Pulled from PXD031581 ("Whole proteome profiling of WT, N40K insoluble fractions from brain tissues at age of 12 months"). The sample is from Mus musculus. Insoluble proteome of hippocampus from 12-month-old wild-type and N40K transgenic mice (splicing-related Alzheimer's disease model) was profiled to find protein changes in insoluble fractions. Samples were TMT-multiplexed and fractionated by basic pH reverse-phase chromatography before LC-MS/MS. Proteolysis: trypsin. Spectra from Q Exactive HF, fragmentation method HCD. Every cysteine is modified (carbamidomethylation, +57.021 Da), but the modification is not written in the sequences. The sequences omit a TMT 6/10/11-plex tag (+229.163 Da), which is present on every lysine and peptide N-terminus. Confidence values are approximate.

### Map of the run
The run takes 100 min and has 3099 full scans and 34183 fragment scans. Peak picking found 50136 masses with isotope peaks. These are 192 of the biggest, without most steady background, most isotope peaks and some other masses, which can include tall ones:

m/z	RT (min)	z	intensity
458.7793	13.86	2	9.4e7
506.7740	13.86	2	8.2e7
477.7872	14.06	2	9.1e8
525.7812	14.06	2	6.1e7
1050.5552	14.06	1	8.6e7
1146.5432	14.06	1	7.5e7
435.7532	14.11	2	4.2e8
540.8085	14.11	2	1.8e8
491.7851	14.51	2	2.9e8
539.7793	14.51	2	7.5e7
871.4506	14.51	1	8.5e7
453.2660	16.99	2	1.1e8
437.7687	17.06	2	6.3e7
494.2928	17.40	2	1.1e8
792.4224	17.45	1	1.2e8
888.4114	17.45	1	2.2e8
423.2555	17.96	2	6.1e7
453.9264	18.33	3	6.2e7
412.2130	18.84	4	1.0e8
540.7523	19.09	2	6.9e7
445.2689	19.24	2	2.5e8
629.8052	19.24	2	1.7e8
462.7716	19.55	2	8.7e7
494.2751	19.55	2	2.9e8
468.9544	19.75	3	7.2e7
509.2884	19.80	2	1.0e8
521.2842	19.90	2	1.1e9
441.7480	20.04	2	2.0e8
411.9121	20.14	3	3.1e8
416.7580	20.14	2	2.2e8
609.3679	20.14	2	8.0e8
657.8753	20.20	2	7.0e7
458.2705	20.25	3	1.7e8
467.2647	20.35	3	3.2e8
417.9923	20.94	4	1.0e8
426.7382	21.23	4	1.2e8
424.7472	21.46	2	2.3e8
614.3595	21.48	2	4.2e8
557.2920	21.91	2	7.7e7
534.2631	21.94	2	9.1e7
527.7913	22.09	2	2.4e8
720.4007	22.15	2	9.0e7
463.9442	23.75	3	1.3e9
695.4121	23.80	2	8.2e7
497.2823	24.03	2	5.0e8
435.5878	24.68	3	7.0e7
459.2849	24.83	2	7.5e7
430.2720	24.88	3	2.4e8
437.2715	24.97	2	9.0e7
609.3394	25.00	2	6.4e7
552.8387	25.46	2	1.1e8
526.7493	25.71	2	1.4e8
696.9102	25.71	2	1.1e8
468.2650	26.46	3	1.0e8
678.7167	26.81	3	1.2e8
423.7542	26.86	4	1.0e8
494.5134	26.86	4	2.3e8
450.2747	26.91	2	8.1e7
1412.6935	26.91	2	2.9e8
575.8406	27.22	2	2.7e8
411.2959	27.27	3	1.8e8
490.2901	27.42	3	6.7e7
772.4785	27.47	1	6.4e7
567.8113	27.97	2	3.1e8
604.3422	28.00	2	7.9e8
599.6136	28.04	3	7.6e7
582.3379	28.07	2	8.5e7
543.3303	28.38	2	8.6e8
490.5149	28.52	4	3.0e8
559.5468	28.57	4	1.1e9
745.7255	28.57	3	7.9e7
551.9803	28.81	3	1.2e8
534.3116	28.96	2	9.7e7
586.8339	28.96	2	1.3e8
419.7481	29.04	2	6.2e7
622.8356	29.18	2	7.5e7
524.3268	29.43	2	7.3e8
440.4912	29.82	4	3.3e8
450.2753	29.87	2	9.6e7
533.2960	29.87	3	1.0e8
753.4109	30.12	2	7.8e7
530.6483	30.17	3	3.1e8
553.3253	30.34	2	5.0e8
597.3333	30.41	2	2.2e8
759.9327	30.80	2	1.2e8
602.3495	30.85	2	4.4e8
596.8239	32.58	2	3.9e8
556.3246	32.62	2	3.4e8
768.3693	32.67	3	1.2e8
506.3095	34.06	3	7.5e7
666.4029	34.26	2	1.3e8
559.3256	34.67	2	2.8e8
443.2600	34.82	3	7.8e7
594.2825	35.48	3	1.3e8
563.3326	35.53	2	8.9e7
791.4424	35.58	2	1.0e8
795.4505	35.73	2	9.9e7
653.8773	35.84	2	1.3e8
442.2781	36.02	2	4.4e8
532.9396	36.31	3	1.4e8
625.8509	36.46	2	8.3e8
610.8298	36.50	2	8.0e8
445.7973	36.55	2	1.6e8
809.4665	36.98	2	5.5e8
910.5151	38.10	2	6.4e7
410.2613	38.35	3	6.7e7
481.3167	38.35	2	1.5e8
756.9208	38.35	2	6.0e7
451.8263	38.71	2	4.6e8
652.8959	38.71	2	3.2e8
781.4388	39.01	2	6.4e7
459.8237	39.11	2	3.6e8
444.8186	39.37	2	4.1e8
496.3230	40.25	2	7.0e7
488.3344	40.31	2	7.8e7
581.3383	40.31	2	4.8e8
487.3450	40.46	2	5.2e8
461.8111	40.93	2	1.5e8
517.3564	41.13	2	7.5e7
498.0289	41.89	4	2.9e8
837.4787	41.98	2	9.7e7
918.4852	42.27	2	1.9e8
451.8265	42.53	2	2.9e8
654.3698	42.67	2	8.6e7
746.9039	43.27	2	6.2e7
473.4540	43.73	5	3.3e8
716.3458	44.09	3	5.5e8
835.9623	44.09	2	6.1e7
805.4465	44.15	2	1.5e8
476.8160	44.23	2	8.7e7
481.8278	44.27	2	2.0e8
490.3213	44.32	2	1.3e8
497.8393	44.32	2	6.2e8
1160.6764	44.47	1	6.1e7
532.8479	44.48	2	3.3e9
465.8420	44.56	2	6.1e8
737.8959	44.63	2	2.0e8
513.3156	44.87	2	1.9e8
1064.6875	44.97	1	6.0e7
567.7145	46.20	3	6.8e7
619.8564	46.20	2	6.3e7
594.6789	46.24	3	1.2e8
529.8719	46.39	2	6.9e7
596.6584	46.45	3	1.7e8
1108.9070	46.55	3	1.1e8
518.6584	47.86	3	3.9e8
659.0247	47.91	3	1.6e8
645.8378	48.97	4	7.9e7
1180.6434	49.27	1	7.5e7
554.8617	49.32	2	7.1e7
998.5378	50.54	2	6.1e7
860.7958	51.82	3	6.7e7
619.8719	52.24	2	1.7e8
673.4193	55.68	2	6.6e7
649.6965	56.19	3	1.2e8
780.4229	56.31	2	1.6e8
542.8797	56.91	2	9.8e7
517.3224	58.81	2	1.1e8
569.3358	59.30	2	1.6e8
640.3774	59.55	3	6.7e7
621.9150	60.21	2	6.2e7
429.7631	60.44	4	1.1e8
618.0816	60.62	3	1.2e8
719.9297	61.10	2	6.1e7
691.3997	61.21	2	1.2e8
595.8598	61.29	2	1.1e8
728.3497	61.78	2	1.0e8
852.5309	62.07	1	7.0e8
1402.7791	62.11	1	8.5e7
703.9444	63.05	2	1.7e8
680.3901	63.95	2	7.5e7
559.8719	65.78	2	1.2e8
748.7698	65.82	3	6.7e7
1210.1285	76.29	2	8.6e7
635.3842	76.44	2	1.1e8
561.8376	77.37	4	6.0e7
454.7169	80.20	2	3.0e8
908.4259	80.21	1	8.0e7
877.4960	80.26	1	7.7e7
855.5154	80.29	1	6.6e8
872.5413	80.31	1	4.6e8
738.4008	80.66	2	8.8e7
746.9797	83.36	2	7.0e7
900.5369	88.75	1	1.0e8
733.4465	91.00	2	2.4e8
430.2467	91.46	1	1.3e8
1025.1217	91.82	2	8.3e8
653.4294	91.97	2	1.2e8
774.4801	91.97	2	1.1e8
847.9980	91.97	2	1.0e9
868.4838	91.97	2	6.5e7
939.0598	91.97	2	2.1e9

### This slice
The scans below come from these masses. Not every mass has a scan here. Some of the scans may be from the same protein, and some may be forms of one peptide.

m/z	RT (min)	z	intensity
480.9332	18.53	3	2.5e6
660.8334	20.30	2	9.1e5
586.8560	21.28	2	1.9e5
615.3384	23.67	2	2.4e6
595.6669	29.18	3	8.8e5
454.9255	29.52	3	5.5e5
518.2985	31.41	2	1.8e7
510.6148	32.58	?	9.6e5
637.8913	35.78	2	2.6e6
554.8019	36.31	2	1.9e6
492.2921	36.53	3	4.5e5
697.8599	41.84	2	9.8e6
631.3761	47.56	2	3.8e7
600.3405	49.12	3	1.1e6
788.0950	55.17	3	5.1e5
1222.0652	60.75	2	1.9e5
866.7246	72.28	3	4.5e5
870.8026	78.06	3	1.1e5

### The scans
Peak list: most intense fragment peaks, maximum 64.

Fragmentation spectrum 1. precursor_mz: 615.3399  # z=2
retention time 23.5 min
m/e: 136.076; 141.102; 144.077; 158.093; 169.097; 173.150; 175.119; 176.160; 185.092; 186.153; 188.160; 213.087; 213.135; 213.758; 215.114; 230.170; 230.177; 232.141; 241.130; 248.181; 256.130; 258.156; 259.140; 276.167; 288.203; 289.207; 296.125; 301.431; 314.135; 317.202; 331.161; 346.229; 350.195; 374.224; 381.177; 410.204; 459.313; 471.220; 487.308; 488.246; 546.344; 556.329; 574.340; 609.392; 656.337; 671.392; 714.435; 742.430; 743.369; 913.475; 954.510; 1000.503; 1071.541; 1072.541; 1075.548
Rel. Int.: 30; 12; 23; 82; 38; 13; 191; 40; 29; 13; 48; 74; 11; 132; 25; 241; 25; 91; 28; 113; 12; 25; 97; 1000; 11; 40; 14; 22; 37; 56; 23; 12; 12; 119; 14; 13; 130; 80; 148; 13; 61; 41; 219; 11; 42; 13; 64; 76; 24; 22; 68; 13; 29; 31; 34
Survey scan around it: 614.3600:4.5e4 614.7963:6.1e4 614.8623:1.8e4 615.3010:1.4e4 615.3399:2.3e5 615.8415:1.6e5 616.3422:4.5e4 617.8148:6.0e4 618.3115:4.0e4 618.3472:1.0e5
Top candidate: SGLSPAPDTR (99%)
Peak annotations:
175.119 → y1
276.167 → y2
488.246 → y4
656.337 → y6
743.369 → y7
913.475 → y9
317.202 → b1
374.224 → b2
487.308 → b3
574.340 → b4
671.392 → b5
742.430 → b6
954.510 → b8
158.093 → y1-NH3
258.156 → y2-H2O
259.140 → y2-NH3
471.220 → y4-NH3
556.329 → b4-H2O
289.207 → a1
346.229 → a2
459.313 → a3
546.344 → a4
714.435 → a6
141.102 → int(PA-CO)
169.097 → int(PA)
185.092 → int(SP)
213.087 → int(PD)
256.130 → int(SPA)
296.125 → int(PDT-H2O)
314.135 → int(PDT)
381.177 → int(PAPD)
230.170 → tag ion

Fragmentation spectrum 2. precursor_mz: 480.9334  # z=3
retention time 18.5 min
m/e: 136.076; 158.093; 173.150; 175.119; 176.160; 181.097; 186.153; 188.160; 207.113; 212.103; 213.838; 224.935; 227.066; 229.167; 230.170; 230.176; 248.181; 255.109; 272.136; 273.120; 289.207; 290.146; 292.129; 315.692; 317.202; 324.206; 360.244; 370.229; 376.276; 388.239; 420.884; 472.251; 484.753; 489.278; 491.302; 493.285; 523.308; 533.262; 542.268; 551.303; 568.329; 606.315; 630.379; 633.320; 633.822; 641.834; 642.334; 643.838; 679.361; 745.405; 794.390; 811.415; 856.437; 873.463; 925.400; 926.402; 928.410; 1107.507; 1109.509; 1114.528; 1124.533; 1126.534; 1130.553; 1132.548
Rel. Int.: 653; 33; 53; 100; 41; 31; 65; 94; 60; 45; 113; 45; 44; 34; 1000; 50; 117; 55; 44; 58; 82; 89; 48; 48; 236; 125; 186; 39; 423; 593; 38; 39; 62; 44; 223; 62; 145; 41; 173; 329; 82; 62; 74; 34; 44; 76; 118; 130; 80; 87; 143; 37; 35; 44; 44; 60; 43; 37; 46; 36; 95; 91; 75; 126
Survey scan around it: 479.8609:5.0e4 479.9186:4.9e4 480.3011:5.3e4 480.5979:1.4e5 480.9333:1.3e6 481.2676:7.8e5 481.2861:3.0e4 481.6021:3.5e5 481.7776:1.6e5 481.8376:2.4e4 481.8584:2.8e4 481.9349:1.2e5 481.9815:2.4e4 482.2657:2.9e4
Top candidate: SAYQDRDK (99%)
Peak annotations:
376.276 → y1
491.302 → y2
324.206 → y3++
317.202 → b1
388.239 → b2
551.303 → b3
679.361 → b4
794.390 → b5
533.262 → b7++
630.379 → y3-NH3
315.692 → y3-NH3++
745.405 → y4-NH3
873.463 → y5-NH3
370.229 → b2-H2O
289.207 → a1
360.244 → a2
523.308 → a3
272.136 → int(DR)
292.129 → int(YQ)
136.076 → imm. Y
230.170 → tag ion

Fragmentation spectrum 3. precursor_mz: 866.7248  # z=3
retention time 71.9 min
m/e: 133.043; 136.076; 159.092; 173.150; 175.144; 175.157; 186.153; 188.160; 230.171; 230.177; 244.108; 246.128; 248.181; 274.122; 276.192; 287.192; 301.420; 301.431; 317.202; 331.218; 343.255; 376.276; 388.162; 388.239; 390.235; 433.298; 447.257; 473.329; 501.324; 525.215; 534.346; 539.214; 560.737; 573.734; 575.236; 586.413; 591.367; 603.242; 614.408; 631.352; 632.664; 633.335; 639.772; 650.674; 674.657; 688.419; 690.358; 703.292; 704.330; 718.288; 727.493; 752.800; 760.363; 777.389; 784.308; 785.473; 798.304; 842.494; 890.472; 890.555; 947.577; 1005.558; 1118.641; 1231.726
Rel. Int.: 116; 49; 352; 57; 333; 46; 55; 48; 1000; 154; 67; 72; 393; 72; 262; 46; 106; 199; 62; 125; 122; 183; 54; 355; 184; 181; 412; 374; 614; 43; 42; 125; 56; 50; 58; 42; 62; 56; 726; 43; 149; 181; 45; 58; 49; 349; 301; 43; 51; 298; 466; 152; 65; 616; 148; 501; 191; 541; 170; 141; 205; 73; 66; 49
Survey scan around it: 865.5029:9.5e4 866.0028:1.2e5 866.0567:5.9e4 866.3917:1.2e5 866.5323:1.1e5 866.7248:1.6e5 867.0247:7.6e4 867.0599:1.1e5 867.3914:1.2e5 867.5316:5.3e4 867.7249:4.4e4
Top candidate: unidentified

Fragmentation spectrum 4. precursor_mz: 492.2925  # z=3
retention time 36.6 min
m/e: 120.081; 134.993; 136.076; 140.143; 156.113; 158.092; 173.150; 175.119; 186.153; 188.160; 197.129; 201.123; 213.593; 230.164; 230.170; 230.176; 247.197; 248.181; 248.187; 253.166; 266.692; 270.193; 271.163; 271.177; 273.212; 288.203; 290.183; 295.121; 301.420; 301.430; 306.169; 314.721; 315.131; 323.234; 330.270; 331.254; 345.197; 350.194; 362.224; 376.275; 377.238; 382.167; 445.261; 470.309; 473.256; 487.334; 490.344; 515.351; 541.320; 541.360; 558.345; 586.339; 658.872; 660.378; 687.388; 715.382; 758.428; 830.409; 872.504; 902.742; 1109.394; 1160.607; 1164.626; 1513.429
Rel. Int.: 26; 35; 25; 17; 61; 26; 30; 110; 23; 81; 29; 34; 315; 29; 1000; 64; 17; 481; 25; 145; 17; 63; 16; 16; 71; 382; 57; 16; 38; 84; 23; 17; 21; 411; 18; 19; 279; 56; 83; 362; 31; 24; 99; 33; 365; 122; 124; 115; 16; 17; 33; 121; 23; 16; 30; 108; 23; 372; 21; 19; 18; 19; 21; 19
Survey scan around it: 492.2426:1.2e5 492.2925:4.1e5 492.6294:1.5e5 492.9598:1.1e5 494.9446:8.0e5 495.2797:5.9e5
Top candidate: DQLEDLRK (99%)
Peak annotations:
376.275 → y1
266.692 → y2++
323.234 → y3++
345.197 → b1
473.256 → b2
586.339 → b3
715.382 → b4
830.409 → b5
515.351 → y2-NH3
314.721 → y3-NH3++
872.504 → y5-NH3
558.345 → a3
687.388 → a4
230.170 → tag ion

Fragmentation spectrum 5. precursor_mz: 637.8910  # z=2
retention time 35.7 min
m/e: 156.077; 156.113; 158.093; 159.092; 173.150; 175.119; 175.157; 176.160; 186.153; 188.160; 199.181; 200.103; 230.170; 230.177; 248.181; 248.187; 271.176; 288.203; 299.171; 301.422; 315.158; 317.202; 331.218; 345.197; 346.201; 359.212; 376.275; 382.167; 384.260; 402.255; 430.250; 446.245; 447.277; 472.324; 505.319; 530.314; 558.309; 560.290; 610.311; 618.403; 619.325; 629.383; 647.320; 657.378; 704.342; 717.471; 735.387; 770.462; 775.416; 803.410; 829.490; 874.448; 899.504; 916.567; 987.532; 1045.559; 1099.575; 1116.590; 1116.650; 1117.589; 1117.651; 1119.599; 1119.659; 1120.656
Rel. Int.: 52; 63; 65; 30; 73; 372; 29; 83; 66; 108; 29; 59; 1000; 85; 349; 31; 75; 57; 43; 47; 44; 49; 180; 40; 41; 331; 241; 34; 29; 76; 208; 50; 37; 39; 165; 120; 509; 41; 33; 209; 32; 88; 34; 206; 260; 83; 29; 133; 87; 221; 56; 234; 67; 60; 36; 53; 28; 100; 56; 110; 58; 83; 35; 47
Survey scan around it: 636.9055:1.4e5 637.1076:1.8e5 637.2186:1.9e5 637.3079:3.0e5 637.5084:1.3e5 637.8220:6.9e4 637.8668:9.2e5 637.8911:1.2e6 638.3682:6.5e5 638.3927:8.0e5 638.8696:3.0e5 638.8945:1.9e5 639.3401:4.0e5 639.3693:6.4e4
Top candidate: EAQVLEK (99%)
Peak annotations:
376.275 → y1
505.319 → y2
618.403 → y3
717.471 → y4
916.567 → y6
359.212 → b1
430.250 → b2
558.309 → b3
657.378 → b4
770.462 → b5
899.504 → b6
331.218 → a1
402.255 → a2
530.314 → a3
629.383 → a4
299.171 → int(AQV)
230.170 → tag ion
Likely interfering peptide: SENSGVAILR (2+), giving y1 175.119, y2 288.203, b2 446.245, y4 472.324, b3 560.290, b4 647.320, b5 704.342, b6 803.410, y8 829.490, b7 874.448, b8 987.532

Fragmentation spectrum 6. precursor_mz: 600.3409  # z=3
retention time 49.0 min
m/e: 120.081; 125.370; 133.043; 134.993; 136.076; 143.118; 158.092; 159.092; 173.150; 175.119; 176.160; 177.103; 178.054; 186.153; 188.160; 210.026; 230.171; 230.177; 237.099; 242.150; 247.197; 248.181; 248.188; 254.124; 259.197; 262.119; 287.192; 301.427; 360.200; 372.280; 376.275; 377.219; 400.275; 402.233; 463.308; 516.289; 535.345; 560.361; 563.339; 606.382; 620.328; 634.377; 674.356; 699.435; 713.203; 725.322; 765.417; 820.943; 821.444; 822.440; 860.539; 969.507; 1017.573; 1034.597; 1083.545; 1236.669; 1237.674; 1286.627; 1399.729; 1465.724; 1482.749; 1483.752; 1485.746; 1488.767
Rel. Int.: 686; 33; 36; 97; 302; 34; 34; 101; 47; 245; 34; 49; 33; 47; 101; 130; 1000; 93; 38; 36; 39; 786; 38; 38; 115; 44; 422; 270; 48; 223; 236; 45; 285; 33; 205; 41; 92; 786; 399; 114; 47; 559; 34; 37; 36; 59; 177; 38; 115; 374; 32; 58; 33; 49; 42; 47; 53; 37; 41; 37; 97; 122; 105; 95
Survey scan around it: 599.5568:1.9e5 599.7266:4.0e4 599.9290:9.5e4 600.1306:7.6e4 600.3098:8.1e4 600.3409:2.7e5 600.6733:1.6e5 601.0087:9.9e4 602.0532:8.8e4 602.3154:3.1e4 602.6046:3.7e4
Top candidate: GIYAMGFNRPSK (99%)
Peak annotations:
376.275 → y1
463.308 → y2
560.361 → y3
1034.597 → y7
1236.669 → y9
1399.729 → y10
287.192 → b1
400.275 → b2
563.339 → b3
634.377 → b4
765.417 → b5
822.440 → b6
969.507 → b7
1083.545 → b8
620.328 → b9++
699.435 → y4-NH3
1017.573 → y7-NH3
259.197 → a1
372.280 → a2
535.345 → a3
606.382 → a4
262.119 → int(FN)
120.081 → imm. F
136.076 → imm. Y
230.171 → tag ion
1237.674 → y9 M+1

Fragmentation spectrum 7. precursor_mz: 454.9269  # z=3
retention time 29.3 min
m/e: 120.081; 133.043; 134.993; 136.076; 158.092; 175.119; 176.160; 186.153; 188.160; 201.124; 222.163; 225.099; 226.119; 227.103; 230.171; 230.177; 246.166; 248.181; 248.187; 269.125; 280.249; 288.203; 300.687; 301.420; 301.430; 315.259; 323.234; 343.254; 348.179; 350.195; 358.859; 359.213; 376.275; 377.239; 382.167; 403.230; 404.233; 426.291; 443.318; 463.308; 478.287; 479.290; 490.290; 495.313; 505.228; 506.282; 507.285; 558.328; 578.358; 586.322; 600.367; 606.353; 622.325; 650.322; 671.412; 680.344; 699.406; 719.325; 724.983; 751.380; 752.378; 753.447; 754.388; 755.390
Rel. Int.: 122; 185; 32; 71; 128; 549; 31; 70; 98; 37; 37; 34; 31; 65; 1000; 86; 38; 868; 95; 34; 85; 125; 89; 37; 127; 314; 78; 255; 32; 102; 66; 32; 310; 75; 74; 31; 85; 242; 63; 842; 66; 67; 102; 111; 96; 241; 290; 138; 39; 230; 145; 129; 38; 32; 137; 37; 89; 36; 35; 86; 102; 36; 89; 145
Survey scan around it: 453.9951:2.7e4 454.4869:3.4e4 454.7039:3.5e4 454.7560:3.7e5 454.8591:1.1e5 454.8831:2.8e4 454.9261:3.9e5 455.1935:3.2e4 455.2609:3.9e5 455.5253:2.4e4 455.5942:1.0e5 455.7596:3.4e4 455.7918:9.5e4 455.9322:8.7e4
Top candidate: IM(+15.99)CLHSK (98%)
Peak annotations:
376.275 → y1
463.308 → y2
600.367 → y3
300.687 → y3++
343.254 → b1
490.290 → b2
650.322 → b3
426.291 → b2-CH4SO
586.322 → b3-CH4SO
699.406 → b4-CH4SO
315.259 → a1
622.325 → a3
133.043 → imm. C(cam)
230.171 → tag ion

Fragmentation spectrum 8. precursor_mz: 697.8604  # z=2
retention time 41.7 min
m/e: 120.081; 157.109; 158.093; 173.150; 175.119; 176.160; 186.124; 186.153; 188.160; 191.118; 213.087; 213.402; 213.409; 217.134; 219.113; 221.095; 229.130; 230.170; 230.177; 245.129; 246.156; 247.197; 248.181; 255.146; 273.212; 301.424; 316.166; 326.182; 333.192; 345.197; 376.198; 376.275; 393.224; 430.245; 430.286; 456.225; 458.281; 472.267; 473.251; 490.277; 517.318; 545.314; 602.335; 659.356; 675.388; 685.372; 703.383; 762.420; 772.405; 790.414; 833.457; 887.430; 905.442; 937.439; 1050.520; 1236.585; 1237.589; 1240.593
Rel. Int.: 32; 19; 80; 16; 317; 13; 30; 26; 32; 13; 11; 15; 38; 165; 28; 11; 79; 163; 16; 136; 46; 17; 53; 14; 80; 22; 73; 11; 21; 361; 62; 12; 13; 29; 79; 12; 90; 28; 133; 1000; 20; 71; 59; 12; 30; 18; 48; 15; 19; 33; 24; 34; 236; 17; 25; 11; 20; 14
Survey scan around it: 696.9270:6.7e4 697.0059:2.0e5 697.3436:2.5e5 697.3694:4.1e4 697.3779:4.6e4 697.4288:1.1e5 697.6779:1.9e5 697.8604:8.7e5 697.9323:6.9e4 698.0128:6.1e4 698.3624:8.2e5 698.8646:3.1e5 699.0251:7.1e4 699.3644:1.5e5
Top candidate: DISGTSDPFAR (99%)
Peak annotations:
175.119 → y1
246.156 → y2
393.224 → y3
490.277 → y4
937.439 → y9
1050.520 → y10
345.197 → b1
458.281 → b2
545.314 → b3
602.335 → b4
703.383 → b5
790.414 → b6
905.442 → b7
157.109 → y1-H2O
158.093 → y1-NH3
229.130 → y2-NH3
376.198 → y3-NH3
472.267 → y4-H2O
473.251 → y4-NH3
685.372 → b5-H2O
772.405 → b6-H2O
887.430 → b7-H2O
430.286 → a2
517.318 → a3
675.388 → a5
762.420 → a6
191.118 → int(FA-CO)
213.087 → int(DP)
217.134 → int(PF-CO)
219.113 → int(FA)
245.129 → int(PF)
316.166 → int(PFA)
120.081 → imm. F
230.170 → tag ion

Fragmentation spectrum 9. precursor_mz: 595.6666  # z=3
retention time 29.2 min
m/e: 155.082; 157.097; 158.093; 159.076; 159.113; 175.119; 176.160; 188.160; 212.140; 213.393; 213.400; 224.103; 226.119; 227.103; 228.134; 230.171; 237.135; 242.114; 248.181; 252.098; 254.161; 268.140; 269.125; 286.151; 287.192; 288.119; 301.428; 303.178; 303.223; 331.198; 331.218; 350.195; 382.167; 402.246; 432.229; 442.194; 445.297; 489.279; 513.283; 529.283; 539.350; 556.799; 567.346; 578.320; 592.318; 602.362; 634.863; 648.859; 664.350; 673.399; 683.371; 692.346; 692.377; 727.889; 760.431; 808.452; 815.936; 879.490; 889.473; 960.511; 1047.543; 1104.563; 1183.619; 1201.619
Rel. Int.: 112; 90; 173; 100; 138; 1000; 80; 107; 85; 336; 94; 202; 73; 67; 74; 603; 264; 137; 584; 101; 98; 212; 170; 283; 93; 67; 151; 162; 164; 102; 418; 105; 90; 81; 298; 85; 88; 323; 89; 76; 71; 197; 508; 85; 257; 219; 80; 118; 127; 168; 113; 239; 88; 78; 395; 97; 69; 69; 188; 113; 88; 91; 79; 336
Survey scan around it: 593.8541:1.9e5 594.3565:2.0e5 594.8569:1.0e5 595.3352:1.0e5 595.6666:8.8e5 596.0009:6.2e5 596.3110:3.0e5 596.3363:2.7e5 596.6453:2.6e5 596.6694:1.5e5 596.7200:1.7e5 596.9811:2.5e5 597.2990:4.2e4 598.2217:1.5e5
Top candidate: TPRPGSAESALSVQR (99%)
Peak annotations:
175.119 → y1
303.178 → y2
402.246 → y3
489.279 → y4
602.362 → y5
673.399 → y6
760.431 → y7
889.473 → y8
960.511 → y9
1047.543 → y10
1104.563 → y11
1201.619 → y12
727.889 → y14++
331.218 → b1
513.283 → b8++
556.799 → b9++
1183.619 → b10
592.318 → b10++
648.859 → b11++
692.377 → b12++
158.093 → y1-NH3
286.151 → y2-NH3
567.346 → b3-NH3
808.452 → b6-NH3
879.490 → b7-NH3
683.371 → b12-H2O++
303.223 → a1
155.082 → int(PG)
159.076 → int(SA)
224.103 → int(PGS-H2O)
228.134 → int(VQ)
242.114 → int(PGS)
254.161 → int(PR)
288.119 → int(SAE)
442.194 → int(PGSAE)
230.171 → tag ion

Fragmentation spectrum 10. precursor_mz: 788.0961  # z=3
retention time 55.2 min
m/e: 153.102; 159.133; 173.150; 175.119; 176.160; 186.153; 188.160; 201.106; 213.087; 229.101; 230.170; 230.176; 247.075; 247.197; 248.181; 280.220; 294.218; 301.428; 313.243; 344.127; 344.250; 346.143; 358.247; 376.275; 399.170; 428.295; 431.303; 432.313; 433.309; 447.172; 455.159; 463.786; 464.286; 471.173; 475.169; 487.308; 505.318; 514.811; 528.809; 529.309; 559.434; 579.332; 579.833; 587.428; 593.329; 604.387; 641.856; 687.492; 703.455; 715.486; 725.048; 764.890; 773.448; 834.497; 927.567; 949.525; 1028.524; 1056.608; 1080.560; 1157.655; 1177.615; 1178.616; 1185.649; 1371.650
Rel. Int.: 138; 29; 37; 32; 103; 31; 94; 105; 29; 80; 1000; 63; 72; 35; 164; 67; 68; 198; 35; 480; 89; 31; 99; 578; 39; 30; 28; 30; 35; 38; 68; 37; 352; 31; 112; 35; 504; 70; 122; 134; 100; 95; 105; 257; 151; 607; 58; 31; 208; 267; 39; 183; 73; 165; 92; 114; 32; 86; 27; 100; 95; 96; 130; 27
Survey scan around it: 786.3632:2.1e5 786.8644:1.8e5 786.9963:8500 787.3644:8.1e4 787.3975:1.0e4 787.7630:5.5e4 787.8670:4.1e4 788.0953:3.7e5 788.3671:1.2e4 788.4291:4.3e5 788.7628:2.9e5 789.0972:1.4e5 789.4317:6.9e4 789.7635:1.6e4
Top candidate: KQPDEEPMDMVVEK (99%)
Peak annotations:
376.275 → y1
505.318 → y2
604.387 → y3
703.455 → y4
834.497 → y5
949.525 → y6
1080.560 → y7
1177.615 → y8
587.428 → b1
294.218 → b1++
715.486 → b2
358.247 → b2++
927.567 → b4
464.286 → b4++
1056.608 → b5
528.809 → b5++
1185.649 → b6
593.329 → b6++
641.856 → b7++
764.890 → b9++
487.308 → y2-H2O
559.434 → a1
687.492 → a2
1157.655 → a6
201.106 → int(PM-CO)
213.087 → int(PD)
229.101 → int(PM)
247.075 → int(MD)
344.127 → int(PMD)
346.143 → int(DMV)
471.173 → int(PDEE)
475.169 → int(PMDM)
230.170 → tag ion
529.309 → b5++ M+1
1178.616 → y8 M+1

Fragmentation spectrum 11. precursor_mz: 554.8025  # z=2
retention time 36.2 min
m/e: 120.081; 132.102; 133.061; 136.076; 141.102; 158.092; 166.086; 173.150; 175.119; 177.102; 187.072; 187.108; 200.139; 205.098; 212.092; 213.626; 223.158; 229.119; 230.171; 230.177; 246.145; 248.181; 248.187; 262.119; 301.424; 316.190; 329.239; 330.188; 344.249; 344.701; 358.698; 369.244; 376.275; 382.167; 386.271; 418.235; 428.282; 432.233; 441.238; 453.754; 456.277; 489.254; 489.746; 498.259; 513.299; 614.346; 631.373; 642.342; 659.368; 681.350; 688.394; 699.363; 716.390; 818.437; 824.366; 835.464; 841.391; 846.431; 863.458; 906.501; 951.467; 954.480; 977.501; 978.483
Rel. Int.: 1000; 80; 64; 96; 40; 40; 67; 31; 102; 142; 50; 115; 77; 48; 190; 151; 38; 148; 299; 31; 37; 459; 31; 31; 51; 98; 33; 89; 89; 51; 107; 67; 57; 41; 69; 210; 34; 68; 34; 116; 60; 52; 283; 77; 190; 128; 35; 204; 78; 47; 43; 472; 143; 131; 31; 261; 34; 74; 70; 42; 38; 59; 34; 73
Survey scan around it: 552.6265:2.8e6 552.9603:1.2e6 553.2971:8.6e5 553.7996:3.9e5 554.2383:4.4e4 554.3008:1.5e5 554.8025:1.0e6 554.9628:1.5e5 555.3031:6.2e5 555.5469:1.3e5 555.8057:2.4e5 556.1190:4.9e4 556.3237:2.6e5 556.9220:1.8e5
Top candidate: RSGEGFNL (95%)
Peak annotations:
132.102 → y1
246.145 → y2
386.271 → b1
659.368 → b4
330.188 → b4++
716.390 → b5
358.698 → b5++
863.458 → b6
432.233 → b6++
977.501 → b7
489.254 → b7++
229.119 → y2-NH3
456.277 → b2-NH3
513.299 → b3-NH3
642.342 → b4-NH3
699.363 → b5-NH3
846.431 → b6-NH3
631.373 → a4
688.394 → a5
835.464 → a6
177.102 → int(GF-CO)
187.072 → int(GE)
205.098 → int(GF)
262.119 → int(FN)
120.081 → imm. F
230.171 → tag ion

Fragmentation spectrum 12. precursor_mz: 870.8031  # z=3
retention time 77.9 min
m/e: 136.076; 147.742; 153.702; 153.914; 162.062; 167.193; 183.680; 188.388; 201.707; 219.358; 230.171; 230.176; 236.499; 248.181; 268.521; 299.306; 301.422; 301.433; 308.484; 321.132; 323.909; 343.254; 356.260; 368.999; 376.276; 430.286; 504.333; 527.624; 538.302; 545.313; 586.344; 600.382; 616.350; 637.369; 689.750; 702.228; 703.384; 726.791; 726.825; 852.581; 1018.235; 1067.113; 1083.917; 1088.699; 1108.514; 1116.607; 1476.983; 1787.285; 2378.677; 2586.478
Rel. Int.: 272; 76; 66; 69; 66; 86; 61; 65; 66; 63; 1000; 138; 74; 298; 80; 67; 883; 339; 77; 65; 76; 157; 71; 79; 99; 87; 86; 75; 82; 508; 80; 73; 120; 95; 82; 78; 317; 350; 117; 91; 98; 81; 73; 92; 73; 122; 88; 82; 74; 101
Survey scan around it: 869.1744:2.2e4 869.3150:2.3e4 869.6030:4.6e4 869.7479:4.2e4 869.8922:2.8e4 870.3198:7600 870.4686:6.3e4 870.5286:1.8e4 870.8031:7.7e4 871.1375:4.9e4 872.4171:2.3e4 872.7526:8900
Top candidate: LSDASYQQVDLERELEQK with an M+1 precursor (90%)
Peak annotations:
376.276 → y1
504.333 → y2
637.369 → y8++
343.254 → b1
430.286 → b2
545.313 → b3
616.350 → b4
703.384 → b5
136.076 → imm. Y
230.171 → tag ion

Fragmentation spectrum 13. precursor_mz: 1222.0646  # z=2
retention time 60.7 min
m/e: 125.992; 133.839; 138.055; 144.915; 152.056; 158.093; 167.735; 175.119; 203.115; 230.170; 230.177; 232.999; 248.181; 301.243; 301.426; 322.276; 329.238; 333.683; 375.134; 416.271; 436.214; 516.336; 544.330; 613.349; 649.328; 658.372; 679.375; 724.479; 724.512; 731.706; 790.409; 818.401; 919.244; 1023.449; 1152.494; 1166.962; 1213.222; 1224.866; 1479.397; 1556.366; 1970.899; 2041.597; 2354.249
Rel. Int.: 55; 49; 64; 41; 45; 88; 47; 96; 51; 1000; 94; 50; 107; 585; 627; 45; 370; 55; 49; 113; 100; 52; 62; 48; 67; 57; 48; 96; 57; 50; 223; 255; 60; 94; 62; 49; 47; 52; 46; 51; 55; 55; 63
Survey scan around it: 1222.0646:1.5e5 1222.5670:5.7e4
Top candidate: VSQNCICSIENMENVSSSR (99%)
Peak annotations:
175.119 → y1
436.214 → y4
649.328 → y6
1023.449 → y9
1152.494 → y10
329.238 → b1
416.271 → b2
544.330 → b3
658.372 → b4
818.401 → b5
158.093 → y1-NH3
301.243 → a1
516.336 → a3
790.409 → a5
375.134 → int(ENM)
230.170 → tag ion

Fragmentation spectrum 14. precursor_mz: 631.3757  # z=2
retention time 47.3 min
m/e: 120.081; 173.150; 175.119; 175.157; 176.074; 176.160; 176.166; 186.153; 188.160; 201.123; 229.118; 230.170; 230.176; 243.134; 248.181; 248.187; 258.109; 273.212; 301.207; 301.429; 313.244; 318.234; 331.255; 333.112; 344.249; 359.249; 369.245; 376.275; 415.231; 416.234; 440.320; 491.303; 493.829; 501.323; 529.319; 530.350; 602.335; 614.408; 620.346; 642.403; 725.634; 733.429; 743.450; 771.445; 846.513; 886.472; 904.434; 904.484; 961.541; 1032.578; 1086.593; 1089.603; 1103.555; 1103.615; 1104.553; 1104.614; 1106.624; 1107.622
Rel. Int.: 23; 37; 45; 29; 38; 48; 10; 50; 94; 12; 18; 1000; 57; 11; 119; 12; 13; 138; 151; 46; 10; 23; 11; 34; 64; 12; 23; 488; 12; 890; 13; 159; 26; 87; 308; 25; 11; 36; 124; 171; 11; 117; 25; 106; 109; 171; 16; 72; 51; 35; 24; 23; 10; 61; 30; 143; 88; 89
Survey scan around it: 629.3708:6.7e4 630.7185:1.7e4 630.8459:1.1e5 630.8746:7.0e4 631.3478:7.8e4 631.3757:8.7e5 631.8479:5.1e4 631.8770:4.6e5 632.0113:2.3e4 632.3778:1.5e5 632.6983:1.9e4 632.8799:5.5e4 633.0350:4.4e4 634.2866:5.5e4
Top candidate: ADILEDK (99%)
Peak annotations:
376.275 → y1
491.303 → y2
620.346 → y3
733.429 → y4
846.513 → y5
961.541 → y6
301.207 → b1
416.234 → b2
529.319 → b3
642.403 → b4
771.445 → b5
886.472 → b6
359.249 → y1-NH3
602.335 → y3-H2O
273.212 → a1
501.323 → a3
614.408 → a4
743.450 → a5
201.123 → int(DI-CO)
229.118 → int(DI)
243.134 → int(LE)
230.170 → tag ion

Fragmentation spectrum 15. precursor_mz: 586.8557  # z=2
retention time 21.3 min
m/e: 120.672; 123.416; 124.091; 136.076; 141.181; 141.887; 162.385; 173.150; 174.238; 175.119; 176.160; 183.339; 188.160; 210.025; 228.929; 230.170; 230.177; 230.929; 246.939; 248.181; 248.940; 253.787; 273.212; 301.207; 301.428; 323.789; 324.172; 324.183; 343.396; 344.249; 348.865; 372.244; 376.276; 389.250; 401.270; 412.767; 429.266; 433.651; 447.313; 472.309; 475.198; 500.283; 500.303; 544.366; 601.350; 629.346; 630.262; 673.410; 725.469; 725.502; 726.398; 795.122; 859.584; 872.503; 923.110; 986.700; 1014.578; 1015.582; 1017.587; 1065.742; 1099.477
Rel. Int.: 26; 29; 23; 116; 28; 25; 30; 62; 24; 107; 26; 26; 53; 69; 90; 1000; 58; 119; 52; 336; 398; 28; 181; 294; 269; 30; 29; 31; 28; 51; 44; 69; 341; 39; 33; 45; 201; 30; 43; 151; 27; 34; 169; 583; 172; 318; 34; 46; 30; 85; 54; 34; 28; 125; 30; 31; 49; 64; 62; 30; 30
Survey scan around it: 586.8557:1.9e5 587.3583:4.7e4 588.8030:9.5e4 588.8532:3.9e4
Top candidate: AAGAEPAK (99%)
Peak annotations:
376.276 → y1
447.313 → y2
544.366 → y3
673.410 → y4
872.503 → y7
301.207 → b1
372.244 → b2
429.266 → b3
500.303 → b4
629.346 → b5
726.398 → b6
273.212 → a1
344.249 → a2
401.270 → a3
472.309 → a4
601.350 → a5
230.170 → tag ion

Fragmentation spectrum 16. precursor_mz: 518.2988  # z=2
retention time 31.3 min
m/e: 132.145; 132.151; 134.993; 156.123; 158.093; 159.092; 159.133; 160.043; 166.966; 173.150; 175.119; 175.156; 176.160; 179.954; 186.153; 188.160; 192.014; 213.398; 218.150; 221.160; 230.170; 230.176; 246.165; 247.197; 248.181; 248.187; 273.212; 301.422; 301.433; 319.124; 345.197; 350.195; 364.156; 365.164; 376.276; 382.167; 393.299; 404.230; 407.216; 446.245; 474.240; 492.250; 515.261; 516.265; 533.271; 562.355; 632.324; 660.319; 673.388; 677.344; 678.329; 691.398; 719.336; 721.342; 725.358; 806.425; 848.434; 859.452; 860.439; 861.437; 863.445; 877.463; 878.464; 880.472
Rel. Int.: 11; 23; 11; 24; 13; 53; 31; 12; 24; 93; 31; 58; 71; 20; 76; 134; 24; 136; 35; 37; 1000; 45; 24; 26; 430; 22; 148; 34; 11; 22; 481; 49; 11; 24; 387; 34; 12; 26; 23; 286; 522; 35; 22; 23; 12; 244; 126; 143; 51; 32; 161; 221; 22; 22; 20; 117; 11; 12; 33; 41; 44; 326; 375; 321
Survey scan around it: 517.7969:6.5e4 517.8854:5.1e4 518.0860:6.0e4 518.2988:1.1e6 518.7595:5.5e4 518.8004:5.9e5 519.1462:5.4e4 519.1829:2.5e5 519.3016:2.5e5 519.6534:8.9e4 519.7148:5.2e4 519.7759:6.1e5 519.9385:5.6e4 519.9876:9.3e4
Top candidate: none found

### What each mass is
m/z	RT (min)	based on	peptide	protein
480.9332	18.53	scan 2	SAYQDRDK	Cct4
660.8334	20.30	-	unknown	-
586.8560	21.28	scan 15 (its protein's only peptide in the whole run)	AAGAEPAK	Ubxn6 (rests on one peptide)
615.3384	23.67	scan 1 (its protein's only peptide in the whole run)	SGLSPAPDTR	Siglec1 (rests on one peptide)
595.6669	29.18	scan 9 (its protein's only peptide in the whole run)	TPRPGSAESALSVQR	Zdhhc8 (rests on one peptide)
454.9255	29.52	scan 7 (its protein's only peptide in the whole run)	IM(+15.99)CLHSK	Camkk2 (rests on one peptide)
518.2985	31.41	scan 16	unknown	-
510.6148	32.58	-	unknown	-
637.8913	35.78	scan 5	EAQVLEK	Rtkn
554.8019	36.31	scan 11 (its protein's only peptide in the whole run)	RSGEGFNL	Septin3 (rests on one peptide)
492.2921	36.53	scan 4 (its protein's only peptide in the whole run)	DQLEDLRK	Rock1 (rests on one peptide)
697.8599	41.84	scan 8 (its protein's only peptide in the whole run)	DISGTSDPFAR	Rasal1 (rests on one peptide)
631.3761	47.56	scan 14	ADILEDK	Hnrnpm
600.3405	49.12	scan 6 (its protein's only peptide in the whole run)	GIYAMGFNRPSK	Ddx25 (rests on one peptide)
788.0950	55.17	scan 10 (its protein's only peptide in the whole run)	KQPDEEPMDMVVEK	Oga (rests on one peptide)
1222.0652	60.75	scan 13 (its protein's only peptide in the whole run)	VSQNCICSIENMENVSSSR	Rundc3b (rests on one peptide)
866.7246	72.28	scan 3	unknown	-
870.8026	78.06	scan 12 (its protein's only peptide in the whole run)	LSDASYQQVDLERELEQK with an M+1 precursor	Dixdc1 (rests on one peptide)